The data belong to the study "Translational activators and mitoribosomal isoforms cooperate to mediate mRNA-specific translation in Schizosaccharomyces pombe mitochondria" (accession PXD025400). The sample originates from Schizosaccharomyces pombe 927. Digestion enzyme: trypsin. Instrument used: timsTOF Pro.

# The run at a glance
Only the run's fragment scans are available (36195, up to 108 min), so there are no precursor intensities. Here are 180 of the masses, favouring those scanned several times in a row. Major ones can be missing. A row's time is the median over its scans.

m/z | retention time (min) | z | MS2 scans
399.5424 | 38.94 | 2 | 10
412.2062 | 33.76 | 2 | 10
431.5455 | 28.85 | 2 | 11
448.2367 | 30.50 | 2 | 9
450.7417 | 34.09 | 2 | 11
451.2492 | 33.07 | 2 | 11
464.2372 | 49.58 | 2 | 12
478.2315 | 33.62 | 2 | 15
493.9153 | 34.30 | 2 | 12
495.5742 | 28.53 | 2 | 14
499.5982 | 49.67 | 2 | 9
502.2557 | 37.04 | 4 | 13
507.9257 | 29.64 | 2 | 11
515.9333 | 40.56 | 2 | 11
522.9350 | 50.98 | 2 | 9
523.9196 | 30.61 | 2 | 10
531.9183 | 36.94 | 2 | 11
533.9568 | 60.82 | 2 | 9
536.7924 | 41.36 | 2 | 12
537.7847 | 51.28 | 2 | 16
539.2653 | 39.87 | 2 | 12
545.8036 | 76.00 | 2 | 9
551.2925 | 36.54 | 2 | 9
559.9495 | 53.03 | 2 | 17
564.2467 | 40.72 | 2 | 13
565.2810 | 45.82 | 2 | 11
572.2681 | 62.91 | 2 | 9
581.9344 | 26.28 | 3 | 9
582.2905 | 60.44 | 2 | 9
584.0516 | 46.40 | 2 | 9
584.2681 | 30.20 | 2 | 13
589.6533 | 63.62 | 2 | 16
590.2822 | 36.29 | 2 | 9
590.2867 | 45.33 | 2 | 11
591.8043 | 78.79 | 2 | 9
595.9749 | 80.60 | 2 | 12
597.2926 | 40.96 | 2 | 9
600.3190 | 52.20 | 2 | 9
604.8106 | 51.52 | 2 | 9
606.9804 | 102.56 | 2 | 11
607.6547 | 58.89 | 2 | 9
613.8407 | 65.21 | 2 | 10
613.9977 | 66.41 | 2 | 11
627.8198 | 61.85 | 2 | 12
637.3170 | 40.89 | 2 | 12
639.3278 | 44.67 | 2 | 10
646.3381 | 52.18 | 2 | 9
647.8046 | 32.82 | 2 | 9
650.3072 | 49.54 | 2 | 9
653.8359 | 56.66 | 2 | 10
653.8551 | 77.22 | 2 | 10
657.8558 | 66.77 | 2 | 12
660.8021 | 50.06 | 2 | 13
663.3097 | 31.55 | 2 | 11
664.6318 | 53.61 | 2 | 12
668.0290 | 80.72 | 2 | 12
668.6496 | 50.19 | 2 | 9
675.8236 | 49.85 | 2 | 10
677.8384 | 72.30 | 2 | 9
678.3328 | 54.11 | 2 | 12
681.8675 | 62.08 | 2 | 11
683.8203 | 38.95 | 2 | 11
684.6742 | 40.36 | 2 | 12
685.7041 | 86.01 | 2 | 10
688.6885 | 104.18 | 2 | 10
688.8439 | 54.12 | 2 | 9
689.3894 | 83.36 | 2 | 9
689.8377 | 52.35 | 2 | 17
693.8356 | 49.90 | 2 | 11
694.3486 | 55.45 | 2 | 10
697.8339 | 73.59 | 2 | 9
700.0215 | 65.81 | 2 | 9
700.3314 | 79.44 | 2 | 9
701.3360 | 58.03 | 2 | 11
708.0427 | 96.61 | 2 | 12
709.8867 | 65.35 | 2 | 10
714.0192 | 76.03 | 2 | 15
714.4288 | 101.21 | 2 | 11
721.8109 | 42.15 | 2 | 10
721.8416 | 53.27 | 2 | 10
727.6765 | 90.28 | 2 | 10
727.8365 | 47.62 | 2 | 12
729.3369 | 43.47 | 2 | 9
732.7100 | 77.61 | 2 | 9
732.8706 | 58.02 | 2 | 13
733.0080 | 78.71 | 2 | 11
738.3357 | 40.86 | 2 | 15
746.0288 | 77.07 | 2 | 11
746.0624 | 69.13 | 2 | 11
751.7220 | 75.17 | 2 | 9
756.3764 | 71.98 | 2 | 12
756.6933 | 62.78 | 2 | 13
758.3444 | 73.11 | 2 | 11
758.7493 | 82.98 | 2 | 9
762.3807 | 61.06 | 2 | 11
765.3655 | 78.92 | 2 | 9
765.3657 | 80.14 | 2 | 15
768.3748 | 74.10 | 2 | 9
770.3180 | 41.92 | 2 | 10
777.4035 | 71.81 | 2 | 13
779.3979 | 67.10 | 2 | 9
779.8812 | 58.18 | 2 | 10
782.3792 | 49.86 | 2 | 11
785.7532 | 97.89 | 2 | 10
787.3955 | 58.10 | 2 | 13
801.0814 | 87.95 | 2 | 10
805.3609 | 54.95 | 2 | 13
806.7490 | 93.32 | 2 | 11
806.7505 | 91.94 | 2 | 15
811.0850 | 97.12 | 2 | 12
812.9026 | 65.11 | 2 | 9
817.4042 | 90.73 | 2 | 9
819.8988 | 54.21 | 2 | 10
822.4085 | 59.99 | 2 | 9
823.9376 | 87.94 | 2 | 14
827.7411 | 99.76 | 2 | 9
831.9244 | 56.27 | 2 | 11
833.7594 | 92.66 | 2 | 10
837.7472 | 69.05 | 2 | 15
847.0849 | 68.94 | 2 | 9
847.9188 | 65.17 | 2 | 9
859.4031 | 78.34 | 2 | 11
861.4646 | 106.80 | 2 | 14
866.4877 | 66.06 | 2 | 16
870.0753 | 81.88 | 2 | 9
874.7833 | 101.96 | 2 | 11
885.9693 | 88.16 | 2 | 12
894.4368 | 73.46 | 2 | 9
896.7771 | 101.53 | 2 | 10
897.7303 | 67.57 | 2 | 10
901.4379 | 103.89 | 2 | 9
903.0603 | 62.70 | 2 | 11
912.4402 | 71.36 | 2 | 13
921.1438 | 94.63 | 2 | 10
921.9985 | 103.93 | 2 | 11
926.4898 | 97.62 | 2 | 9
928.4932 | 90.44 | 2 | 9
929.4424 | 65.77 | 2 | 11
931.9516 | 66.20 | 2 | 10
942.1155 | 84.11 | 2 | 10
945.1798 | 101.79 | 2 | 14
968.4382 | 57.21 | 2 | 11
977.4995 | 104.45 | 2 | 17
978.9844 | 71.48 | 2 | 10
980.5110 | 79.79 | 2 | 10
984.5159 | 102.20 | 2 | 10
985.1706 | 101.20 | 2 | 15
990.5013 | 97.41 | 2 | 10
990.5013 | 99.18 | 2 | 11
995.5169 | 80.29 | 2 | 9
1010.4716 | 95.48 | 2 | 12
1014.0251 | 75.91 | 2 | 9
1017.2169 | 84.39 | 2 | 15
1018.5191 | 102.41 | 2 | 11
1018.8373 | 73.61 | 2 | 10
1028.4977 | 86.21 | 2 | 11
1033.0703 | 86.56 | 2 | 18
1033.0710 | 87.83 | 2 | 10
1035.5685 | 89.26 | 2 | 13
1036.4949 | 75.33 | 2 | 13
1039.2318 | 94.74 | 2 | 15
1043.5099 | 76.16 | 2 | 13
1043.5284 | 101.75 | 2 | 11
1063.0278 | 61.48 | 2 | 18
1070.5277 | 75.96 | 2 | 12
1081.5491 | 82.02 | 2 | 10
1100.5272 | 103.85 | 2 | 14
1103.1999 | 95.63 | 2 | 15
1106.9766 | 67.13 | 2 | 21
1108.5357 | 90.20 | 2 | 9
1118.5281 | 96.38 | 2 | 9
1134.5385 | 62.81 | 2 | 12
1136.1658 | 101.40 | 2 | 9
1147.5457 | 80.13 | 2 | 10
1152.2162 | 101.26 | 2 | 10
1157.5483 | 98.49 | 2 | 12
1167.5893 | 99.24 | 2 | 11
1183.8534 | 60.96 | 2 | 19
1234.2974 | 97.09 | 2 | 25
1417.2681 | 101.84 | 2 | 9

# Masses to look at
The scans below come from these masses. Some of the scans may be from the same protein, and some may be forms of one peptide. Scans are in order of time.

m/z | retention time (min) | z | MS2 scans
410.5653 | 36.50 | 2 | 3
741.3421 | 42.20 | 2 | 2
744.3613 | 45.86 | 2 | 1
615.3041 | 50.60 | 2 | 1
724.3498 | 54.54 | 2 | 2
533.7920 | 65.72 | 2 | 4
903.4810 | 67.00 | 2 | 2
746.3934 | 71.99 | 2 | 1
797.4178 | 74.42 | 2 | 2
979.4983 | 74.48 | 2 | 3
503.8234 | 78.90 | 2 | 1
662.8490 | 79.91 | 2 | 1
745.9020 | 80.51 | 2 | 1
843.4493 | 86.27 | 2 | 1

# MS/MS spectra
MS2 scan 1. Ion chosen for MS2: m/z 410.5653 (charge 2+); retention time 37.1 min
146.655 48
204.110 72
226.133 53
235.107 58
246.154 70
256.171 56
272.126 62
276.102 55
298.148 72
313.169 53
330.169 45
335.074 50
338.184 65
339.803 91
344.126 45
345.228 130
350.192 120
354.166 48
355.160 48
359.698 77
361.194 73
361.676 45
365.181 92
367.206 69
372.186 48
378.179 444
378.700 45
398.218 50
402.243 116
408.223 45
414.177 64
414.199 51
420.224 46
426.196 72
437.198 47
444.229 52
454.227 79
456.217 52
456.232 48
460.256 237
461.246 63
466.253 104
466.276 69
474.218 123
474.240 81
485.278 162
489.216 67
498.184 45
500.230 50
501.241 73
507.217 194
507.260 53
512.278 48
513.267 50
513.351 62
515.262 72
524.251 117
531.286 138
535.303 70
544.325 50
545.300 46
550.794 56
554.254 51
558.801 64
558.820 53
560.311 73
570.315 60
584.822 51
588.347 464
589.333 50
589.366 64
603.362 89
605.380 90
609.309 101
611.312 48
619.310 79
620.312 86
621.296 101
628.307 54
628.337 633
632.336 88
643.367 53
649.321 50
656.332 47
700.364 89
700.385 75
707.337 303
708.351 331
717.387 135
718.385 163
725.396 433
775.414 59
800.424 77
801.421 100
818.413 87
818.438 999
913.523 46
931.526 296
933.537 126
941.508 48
Proposed sequence: none found

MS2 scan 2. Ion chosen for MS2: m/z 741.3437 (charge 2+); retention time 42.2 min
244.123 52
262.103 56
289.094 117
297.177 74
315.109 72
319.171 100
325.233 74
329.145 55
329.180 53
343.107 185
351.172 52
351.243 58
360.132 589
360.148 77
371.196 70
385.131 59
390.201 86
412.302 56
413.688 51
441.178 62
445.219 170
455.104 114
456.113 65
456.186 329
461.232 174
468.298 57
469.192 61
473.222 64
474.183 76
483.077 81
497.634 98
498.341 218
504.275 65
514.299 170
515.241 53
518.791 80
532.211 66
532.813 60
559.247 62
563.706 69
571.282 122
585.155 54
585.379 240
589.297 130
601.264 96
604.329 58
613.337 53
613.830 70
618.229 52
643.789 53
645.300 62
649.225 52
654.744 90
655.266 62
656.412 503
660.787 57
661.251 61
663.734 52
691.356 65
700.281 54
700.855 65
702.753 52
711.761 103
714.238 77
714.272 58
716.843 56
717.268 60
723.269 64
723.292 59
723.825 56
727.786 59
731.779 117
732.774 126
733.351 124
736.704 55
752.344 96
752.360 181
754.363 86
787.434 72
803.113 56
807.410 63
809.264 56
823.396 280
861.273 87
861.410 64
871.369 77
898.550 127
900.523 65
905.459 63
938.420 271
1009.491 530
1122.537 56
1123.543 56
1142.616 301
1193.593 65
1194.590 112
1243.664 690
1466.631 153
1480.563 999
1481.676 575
Proposed sequence: C(+57.02)QAIADAYQAQDK (confidence 99%)
Protein: Signal recognition particle subunit srp68 (srp68, O74436)
Fragment annotation: 289.094 (b2); 343.107 (b3-NH3); 360.132 (b3); 371.196 (internal AIAD); 390.201 (y3); 456.186 (b4-NH3); 461.232 (y4); 473.222 (b4); 571.282 (y5-H2O); 589.297 (y5); 752.360 (y6); 823.396 (y7); 938.420 (y8); 1122.537 (y10); 1123.543 (y10 13C); 1193.593 (y11); 1481.676 (precursor)

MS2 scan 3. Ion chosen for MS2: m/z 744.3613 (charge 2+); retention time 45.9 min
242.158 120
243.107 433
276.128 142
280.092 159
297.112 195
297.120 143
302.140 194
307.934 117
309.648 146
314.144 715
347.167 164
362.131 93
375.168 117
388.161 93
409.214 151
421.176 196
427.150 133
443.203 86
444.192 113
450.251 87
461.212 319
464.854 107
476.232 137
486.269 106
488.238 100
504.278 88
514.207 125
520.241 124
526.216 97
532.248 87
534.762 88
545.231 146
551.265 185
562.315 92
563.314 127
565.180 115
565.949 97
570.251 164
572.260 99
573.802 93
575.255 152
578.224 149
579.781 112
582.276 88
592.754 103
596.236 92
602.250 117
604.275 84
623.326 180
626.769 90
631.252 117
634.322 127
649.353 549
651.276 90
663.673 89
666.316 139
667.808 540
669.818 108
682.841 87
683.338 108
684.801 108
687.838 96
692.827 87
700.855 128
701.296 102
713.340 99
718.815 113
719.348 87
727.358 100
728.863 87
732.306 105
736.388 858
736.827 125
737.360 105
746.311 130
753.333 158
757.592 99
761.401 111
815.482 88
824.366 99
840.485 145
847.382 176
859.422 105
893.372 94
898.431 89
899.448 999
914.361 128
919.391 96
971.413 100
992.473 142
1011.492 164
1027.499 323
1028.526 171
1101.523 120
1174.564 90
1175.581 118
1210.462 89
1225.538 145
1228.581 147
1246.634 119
Proposed sequence: NQAFQYSSTVTNK (confidence 99%)
Protein: GPI ethanolamine phosphate transferase 1 (its8, Q8WZK2)
Fragment annotation: 243.107 (b2); 297.120 (b3-NH3); 314.144 (b3); 347.167 (internal QAF); 443.203 (b4-H2O); 461.212 (b4); 562.315 (y5); 649.353 (y6); 719.348 (y7-NH3); 736.388 (y7); 899.448 (y8); 1027.499 (y9); 1174.564 (y10); 1228.581 (y11-NH3)

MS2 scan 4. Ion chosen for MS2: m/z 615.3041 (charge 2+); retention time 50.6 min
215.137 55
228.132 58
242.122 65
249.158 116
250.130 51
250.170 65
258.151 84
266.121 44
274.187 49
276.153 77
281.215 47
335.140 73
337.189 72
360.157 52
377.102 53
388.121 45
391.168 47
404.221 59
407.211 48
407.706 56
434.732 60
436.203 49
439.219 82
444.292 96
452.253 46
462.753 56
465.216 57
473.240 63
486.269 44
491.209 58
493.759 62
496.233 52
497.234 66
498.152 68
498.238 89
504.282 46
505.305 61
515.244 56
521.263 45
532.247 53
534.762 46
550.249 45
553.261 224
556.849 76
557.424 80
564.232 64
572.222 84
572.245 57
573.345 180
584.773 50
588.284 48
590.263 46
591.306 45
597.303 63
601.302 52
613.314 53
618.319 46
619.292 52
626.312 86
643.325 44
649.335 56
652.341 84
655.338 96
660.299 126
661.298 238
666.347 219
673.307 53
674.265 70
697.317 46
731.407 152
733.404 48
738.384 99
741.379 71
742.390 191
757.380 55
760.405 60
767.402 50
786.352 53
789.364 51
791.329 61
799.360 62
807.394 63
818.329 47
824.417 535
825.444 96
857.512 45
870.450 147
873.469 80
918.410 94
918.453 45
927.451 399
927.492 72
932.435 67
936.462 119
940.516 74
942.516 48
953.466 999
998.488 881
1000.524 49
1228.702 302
Proposed sequence: YIEGTLNYEK (confidence 99%)
Protein: Signal recognition particle subunit srp68 (srp68, O74436)
Fragment annotation: 249.158 (a2); 276.153 (y2); 439.219 (y3); 553.261 (y4); 666.347 (y5); 767.402 (y6); 807.394 (y7-NH3); 824.417 (y7); 936.462 (b8-H2O); 953.466 (y8)

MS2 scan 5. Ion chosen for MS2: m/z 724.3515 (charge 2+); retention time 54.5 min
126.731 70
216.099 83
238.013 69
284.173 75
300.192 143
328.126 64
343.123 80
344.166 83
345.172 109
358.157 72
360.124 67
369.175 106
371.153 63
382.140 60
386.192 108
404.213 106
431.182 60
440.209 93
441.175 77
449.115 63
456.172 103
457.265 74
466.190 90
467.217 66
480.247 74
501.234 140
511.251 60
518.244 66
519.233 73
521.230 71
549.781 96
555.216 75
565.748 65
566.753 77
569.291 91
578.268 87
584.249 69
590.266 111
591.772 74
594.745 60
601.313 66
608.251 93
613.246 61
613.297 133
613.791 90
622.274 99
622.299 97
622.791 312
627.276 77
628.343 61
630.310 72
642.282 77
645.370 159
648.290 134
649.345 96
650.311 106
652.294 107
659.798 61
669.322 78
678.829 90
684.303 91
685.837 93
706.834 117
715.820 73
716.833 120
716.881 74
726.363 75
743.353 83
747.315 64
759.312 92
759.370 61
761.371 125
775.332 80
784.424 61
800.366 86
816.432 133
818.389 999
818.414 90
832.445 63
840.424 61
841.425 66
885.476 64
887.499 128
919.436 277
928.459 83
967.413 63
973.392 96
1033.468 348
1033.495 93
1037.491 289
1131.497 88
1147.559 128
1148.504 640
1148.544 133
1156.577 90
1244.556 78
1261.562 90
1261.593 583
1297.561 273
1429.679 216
Proposed sequence: SVLDNTGLEDEQK (confidence 99%)
Protein: Signal recognition particle subunit srp68 (srp68, O74436)
Fragment annotation: 300.192 (b3); 404.213 (y3); 501.234 (y4-H2O); 511.251 (b5-H2O); 519.233 (y4); 565.748 (y10-H2O++); 622.299 (y11-H2O++); 622.791 (y11-NH3++); 630.310 (b6); 648.290 (y5); 669.322 (b7-H2O); 743.353 (y6-H2O); 761.371 (y6); 800.366 (y7-H2O); 818.389 (y7); 919.436 (y8); 1033.468 (y9); 1148.504 (y10); 1244.556 (y11-NH3); 1261.593 (y11)

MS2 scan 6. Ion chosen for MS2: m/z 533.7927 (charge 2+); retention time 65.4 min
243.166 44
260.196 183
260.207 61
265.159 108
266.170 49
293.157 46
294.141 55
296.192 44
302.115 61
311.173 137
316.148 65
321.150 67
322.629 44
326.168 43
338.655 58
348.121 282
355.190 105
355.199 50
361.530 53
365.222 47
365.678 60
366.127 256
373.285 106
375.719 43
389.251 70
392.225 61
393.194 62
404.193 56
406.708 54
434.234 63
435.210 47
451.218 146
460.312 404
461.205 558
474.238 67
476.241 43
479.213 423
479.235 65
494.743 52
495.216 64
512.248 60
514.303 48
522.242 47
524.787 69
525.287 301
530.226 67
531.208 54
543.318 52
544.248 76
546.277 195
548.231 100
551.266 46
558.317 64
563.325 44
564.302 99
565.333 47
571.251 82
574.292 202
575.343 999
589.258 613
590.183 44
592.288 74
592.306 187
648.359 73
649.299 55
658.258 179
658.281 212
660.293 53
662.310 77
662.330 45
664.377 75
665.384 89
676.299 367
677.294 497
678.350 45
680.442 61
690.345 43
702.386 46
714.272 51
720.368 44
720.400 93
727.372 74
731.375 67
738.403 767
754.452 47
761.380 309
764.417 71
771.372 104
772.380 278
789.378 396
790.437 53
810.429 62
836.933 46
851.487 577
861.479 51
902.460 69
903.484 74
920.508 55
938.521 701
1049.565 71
Proposed sequence: QSLYDSIIK (confidence 99%)
Protein: Signal recognition particle subunit srp68 (srp68, O74436)
Fragment annotation: 243.166 (y2-NH3); 260.196 (y2); 311.173 (b3-H2O); 316.148 (internal DSI); 348.121 (internal YDS-H2O); 366.127 (internal YDS); 373.285 (y3); 460.312 (y4); 474.238 (b4-H2O); 479.213 (internal SLYD); 524.787 (precursor-H2O++); 525.287 (precursor-NH3++); 558.317 (y5-NH3); 575.343 (y5); 589.258 (b5-H2O); 676.299 (b6-H2O); 720.400 (y6-H2O); 738.403 (y6); 789.378 (b7-H2O); 851.487 (y7); 902.460 (b8-H2O); 920.508 (y8-H2O); 938.521 (y8)

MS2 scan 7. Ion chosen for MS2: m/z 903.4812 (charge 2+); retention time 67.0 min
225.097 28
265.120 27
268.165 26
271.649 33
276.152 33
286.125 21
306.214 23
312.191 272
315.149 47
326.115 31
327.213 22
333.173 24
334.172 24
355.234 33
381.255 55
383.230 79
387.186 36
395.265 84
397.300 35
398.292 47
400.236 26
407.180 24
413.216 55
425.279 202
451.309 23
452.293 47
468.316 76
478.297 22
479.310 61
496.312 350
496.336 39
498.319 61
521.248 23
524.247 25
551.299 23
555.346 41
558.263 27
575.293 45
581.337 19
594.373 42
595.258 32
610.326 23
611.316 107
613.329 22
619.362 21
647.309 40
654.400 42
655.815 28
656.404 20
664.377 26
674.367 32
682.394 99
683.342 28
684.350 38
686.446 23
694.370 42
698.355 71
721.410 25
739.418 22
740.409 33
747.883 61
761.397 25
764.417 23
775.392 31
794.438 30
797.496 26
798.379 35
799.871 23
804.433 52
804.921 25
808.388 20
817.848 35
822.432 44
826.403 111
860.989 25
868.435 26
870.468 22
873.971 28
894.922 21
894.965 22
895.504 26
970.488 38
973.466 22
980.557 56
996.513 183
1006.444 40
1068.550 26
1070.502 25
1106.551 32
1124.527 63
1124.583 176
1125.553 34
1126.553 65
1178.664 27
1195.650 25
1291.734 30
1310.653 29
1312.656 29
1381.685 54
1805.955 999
Proposed sequence: TPIIAWGAGIQSPTHEK (confidence 99%)
Protein: GPI ethanolamine phosphate transferase 1 (its8, Q8WZK2)
Fragment annotation: 276.152 (y2); 312.191 (b3); 395.265 (internal PIIA); 413.216 (y3); 425.279 (b4); 468.316 (a5); 478.297 (b5-H2O); 496.312 (b5); 611.316 (y5); 647.309 (y12-NH3++); 654.400 (a6); 664.377 (b6-H2O); 682.394 (b6); 698.355 (y6); 721.410 (b7-H2O); 739.418 (b7); 747.883 (y14++); 804.433 (y15++); 808.388 (y7-H2O); 826.403 (y7); 894.965 (precursor-NH3++); 980.557 (b10); 996.513 (y9); 1106.551 (y11-H2O); 1124.583 (y11); 1195.650 (b12); 1310.653 (y12); 1381.685 (y13); 1805.955 (precursor)

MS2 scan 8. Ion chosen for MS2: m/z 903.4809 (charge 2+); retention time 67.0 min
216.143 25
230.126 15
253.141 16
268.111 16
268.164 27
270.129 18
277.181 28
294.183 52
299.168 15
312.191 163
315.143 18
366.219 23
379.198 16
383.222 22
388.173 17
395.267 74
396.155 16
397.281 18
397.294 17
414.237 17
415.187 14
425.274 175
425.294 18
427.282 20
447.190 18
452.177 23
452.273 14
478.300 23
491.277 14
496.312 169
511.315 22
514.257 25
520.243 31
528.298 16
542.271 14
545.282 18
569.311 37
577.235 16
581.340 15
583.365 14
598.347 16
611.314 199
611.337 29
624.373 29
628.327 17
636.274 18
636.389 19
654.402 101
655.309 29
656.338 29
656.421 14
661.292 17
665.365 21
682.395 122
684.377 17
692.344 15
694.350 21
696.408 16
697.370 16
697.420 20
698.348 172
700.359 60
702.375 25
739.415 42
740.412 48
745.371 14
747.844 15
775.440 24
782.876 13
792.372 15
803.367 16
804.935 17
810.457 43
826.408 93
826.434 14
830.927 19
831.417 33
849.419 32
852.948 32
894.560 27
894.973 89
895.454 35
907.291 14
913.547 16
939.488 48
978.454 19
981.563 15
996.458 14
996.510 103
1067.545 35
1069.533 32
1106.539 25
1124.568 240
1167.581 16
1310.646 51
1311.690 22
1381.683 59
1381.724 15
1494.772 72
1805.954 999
The same precursor as scan 7 and at about the same time. Shared peaks include that scan's b7, y5, y6, y7, y9, y11, y12 and y13.
Proposed sequence: TPIIAWGAGIQSPTHEK (confidence 99%)
Protein: GPI ethanolamine phosphate transferase 1 (its8, Q8WZK2)
Fragment annotation: 294.183 (b3-H2O); 299.168 (internal GIQ); 312.191 (b3); 315.143 (internal AWG); 395.267 (internal PIIA); 397.281 (a4); 425.274 (b4); 478.300 (b5-H2O); 496.312 (b5); 514.257 (y4); 581.340 (internal PIIAW); 611.314 (y5); 682.395 (b6); 698.348 (y6); 739.415 (b7); 810.457 (b8); 826.408 (y7); 852.948 (y16++); 894.973 (precursor-NH3++); 939.488 (y8); 996.510 (y9); 1067.545 (y10); 1124.568 (y11); 1310.646 (y12); 1381.683 (y13); 1494.772 (y14); 1805.954 (precursor)

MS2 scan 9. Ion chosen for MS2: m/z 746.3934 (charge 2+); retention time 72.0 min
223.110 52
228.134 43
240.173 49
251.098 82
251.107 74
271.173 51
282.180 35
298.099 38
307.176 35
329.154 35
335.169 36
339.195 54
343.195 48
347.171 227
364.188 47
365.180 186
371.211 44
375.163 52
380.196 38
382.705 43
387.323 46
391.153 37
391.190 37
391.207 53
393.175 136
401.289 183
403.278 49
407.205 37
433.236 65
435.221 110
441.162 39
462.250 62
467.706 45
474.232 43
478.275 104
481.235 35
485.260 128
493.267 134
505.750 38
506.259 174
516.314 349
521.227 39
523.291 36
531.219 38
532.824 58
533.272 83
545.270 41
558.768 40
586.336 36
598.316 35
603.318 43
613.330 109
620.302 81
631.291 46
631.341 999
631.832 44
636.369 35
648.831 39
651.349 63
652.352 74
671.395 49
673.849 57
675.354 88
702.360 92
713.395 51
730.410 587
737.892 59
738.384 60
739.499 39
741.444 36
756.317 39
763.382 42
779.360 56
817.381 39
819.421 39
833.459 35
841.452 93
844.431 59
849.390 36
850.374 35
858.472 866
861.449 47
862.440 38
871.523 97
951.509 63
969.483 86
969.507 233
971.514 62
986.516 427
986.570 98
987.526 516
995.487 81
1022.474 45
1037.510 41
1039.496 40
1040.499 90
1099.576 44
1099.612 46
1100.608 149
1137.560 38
Proposed sequence: AASYLQQVN(+0.98)DILR (confidence 99%)
Protein: Signal recognition particle subunit srp68 (srp68, O74436)
Fragment annotation: 228.134 (internal QV); 271.173 (y2-NH3); 364.188 (internal SYL); 365.180 (a4); 375.163 (b4-H2O); 393.175 (b4); 401.289 (y3); 435.221 (internal ASYL); 485.260 (y8-NH3++); 506.259 (b5); 516.314 (y4); 533.272 (internal YLQQ); 613.330 (y5-H2O); 631.341 (y5); 631.832 (y10++); 675.354 (y11++); 702.360 (y12-NH3++); 713.395 (y6-NH3); 730.410 (y6); 737.892 (precursor-NH3++); 841.452 (y7-NH3); 844.431 (b8-NH3); 858.472 (y7); 861.449 (b8); 969.507 (y8-NH3); 986.516 (y8); 987.526 (y8 13C); 1099.612 (y9)

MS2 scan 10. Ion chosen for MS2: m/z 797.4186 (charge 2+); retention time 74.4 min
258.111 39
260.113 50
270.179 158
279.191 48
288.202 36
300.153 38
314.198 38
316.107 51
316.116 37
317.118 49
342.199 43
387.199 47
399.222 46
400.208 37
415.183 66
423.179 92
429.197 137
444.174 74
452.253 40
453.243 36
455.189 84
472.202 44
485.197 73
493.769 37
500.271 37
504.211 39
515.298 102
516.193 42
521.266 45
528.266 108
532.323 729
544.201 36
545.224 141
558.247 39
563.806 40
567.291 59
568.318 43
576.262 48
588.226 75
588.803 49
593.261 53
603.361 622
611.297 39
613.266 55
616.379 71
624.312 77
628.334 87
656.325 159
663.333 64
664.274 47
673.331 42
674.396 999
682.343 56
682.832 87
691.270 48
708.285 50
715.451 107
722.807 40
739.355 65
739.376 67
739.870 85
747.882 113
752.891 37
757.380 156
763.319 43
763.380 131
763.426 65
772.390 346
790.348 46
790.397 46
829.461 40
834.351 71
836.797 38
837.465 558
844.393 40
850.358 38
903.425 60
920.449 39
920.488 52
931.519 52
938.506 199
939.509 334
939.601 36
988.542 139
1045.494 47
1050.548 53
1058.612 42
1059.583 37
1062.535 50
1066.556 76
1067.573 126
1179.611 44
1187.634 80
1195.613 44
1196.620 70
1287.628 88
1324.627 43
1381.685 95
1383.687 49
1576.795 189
Proposed sequence: VIGEEQTYAAPFLR (confidence 99%)
Protein: GPI ethanolamine phosphate transferase 1 (its8, Q8WZK2)
Fragment annotation: 258.111 (internal EQ); 270.179 (b3); 288.202 (y2); 300.153 (internal IGE); 316.116 (internal GEE); 387.199 (internal AAPF); 399.222 (b4); 429.197 (internal IGEE); 444.174 (internal GEEQ); 500.271 (a5); 515.298 (y4-NH3); 528.266 (b5); 532.323 (y4); 603.361 (y5); 628.334 (a6); 656.325 (b6); 674.396 (y6); 682.343 (y12-H2O++); 682.832 (y12-NH3++); 739.355 (b7-H2O); 739.376 (y13-NH3++); 747.882 (y13++); 757.380 (b7); 837.465 (y7); 903.425 (b8-NH3); 920.449 (b8); 920.488 (y8-H2O); 938.506 (y8); 1045.494 (b10-NH3); 1066.556 (y9); 1195.613 (y10); 1324.627 (y11); 1381.685 (y12)

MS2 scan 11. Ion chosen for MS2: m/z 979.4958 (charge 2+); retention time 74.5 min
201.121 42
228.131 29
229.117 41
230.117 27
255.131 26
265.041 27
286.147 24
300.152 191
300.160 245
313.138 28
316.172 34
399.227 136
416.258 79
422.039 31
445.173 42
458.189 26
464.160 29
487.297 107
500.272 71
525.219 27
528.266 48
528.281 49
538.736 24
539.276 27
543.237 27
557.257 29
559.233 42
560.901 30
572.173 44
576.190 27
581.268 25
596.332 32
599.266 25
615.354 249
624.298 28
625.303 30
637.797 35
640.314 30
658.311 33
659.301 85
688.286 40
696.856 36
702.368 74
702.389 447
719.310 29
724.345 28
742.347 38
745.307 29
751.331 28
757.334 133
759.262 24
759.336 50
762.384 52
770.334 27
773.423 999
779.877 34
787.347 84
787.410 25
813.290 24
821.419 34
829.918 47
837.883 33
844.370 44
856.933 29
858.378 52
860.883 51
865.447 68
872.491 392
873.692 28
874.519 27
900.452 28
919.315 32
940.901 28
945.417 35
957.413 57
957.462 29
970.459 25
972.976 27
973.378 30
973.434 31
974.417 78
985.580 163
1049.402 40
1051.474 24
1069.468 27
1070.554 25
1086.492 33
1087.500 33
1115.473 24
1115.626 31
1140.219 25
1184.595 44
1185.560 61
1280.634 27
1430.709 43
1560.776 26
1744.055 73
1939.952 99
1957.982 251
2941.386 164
Proposed sequence: DLAVENDSELVASQAQLR (confidence 99%)
Protein: Signal recognition particle subunit srp68 (srp68, O74436)
Fragment annotation: 201.121 (a2); 229.117 (b2); 300.152 (b3); 399.227 (b4); 416.258 (y3); 458.189 (internal VEND); 487.297 (y4); 500.272 (a5); 528.266 (b5); 615.354 (y5); 624.298 (b6-H2O); 702.389 (y6); 757.334 (b7); 773.423 (y7); 821.419 (y15-NH3++); 829.918 (y15++); 844.370 (b8); 856.933 (y16-NH3++); 865.447 (y16++); 872.491 (y8); 985.580 (y9); 1069.468 (b10-NH3); 1086.492 (b10); 1087.500 (b10 13C); 1185.560 (b11); 1430.709 (y13); 1957.982 (precursor)

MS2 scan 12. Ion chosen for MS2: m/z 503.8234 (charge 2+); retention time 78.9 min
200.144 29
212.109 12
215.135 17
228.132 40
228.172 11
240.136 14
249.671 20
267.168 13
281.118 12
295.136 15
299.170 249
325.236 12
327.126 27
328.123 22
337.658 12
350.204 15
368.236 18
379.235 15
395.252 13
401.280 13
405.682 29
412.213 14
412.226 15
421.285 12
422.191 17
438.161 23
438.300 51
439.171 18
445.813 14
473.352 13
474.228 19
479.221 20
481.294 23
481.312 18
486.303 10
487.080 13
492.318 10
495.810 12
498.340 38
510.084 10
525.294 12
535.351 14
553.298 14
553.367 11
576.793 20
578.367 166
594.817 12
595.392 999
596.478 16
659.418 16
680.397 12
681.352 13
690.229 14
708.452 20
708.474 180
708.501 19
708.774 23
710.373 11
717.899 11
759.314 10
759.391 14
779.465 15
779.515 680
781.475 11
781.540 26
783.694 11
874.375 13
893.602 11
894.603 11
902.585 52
Proposed sequence: NIAIPPILR (confidence 99%)
Protein: GPI ethanolamine phosphate transferase 1 (its8, Q8WZK2)
Fragment annotation: 228.132 (b2); 249.671 (y4++); 299.170 (b3); 379.235 (internal AIPP); 401.280 (y3); 481.312 (y4-NH3); 498.340 (y4); 578.367 (y5-NH3); 595.392 (y5); 708.474 (y6); 779.515 (y7)

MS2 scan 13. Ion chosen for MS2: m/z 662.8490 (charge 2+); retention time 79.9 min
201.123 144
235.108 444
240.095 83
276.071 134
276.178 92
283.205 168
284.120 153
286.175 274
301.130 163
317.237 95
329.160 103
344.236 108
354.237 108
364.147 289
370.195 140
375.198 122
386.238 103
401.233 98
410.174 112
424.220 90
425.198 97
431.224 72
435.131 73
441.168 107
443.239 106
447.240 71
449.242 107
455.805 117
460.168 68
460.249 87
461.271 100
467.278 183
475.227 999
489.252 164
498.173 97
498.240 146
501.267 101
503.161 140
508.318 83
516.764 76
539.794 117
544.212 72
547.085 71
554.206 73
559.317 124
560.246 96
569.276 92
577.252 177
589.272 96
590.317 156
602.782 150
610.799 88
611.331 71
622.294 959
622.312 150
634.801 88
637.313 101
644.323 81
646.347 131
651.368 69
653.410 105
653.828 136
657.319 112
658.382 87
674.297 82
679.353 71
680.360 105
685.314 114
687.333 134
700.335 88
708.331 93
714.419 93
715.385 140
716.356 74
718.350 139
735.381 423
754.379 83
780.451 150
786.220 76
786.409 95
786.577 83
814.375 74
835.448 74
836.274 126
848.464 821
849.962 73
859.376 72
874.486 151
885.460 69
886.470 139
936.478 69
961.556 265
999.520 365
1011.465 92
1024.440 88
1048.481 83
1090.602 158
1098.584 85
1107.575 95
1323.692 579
Proposed sequence: YAEILLFNADR (confidence 99%)
Protein: Signal recognition particle subunit srp68 (srp68, O74436)
Fragment annotation: 235.108 (b2); 364.147 (b3); 475.227 (y4); 590.317 (b5); 622.294 (y5); 718.350 (y6-NH3); 735.381 (y6); 848.464 (y7); 961.556 (y8); 1090.602 (y9)

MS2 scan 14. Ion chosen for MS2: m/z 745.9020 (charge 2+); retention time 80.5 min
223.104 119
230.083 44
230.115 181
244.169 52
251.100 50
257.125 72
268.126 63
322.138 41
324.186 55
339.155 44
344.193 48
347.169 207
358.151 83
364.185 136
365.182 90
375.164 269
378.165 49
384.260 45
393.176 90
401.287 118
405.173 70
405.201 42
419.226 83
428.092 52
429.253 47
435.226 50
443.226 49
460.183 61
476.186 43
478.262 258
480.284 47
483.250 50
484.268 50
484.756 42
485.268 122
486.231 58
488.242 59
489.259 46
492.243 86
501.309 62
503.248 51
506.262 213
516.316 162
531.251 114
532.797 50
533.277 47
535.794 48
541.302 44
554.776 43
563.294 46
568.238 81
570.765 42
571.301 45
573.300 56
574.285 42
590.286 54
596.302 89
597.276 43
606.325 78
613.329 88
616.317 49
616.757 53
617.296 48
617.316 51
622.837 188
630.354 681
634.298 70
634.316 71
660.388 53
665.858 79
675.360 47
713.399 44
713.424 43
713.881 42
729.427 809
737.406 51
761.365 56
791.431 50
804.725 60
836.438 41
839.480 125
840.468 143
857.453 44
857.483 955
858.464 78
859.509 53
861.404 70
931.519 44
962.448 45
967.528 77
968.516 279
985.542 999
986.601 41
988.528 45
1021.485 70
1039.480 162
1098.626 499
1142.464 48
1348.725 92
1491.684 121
Relative to scan 9, this peptide measures about 0.98 Da lighter. Shared peaks include scan 9's b4, b5, y3 and y4. Moved by the same mass: that scan's y5 to 630.354, y6 to 729.427, y7 to 857.483, y8 to 985.542, y9 to 1098.626.
Proposed sequence: AASYLQQVNDILR (confidence 99%)
Protein: Signal recognition particle subunit srp68 (srp68, O74436)
Fragment annotation: 230.115 (b3); 251.100 (internal SY); 257.125 (internal QQ); 322.138 (internal ASY); 364.185 (internal SYL); 365.182 (a4); 375.164 (b4-H2O); 384.260 (y3-NH3); 393.176 (b4); 401.287 (y3); 435.226 (internal ASYL); 484.268 (y8-H2O++); 484.756 (y8-NH3++); 492.243 (internal SYLQ); 506.262 (b5); 516.316 (y4); 541.302 (y9-NH3++); 606.325 (a6); 613.329 (y5-NH3); 616.317 (b6-H2O); 617.296 (b6-NH3); 622.837 (y10-NH3++); 630.354 (y5); 634.316 (b6); 665.858 (y11-H2O++); 729.427 (y6); 839.480 (y7-H2O); 840.468 (y7-NH3); 857.483 (y7); 967.528 (y8-H2O); 968.516 (y8-NH3); 985.542 (y8); 1098.626 (y9); 1348.725 (y11)

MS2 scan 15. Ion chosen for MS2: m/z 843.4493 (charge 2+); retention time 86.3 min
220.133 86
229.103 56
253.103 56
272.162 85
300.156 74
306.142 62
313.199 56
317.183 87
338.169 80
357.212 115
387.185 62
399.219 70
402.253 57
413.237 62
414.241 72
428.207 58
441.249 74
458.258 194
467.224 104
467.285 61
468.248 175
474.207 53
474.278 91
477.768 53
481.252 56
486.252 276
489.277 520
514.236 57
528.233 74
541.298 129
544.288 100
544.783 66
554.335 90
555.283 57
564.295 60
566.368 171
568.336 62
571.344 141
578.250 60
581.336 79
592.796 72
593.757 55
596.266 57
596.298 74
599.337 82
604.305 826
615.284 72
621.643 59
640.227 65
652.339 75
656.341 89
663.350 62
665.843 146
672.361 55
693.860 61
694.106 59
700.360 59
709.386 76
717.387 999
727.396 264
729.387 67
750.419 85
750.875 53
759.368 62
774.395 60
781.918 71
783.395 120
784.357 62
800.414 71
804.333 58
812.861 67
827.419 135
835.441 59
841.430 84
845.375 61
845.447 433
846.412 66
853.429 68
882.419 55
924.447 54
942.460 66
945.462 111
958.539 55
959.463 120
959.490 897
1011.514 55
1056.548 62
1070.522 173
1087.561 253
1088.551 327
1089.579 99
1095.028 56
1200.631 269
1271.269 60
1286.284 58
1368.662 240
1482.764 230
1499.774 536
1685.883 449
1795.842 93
Proposed sequence: SVLGELQNQIDSNLR (confidence 99%)
Protein: Signal recognition particle subunit srp68 (srp68, O74436)
Fragment annotation: 300.156 (internal LGE); 357.212 (b4); 413.237 (internal LGEL); 458.258 (a5); 468.248 (b5-H2O); 486.252 (b5); 489.277 (y4); 571.344 (a6); 581.336 (b6-H2O); 599.337 (b6); 604.305 (y5); 656.341 (y11-H2O++); 693.860 (y12++); 700.360 (y6-NH3); 709.386 (b7-H2O); 717.387 (y6); 727.396 (b7); 841.430 (b8); 845.447 (y7); 942.460 (y8-NH3); 959.490 (y8); 1070.522 (y9-NH3); 1087.561 (y9); 1200.631 (y10); 1482.764 (y13-NH3); 1499.774 (y13); 1685.883 (precursor)

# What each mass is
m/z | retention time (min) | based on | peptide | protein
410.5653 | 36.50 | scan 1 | unlabelled | -
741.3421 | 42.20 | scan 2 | C(+57.02)QAIADAYQAQDK | srp68
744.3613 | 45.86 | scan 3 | NQAFQYSSTVTNK | its8
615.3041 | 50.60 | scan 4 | YIEGTLNYEK | srp68
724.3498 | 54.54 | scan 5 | SVLDNTGLEDEQK | srp68
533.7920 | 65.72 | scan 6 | QSLYDSIIK | srp68
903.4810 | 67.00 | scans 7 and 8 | TPIIAWGAGIQSPTHEK | its8
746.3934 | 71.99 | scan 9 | AASYLQQVN(+0.98)DILR | srp68
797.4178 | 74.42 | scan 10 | VIGEEQTYAAPFLR | its8
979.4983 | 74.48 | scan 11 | DLAVENDSELVASQAQLR | srp68
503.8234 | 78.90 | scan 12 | NIAIPPILR | its8
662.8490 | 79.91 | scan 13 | YAEILLFNADR | srp68
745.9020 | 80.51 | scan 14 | AASYLQQVNDILR | srp68
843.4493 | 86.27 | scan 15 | SVLGELQNQIDSNLR | srp68

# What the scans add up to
- Scans 2, 4, 5, 6, 9, 11, 13, 14 and 15: 8 peptides of Signal recognition particle subunit srp68 (srp68, O74436). These scans cover residues 111-121, 175-184, 217-231, 339-351, 374-391, 394-402, 435-447 and 457-469 of its 597 residues.
- Scans 3, 7, 8, 10 and 12: 4 peptides of GPI ethanolamine phosphate transferase 1 (its8, Q8WZK2). These scans cover residues 67-80, 287-303, 650-662 and 688-696 of its 935 residues.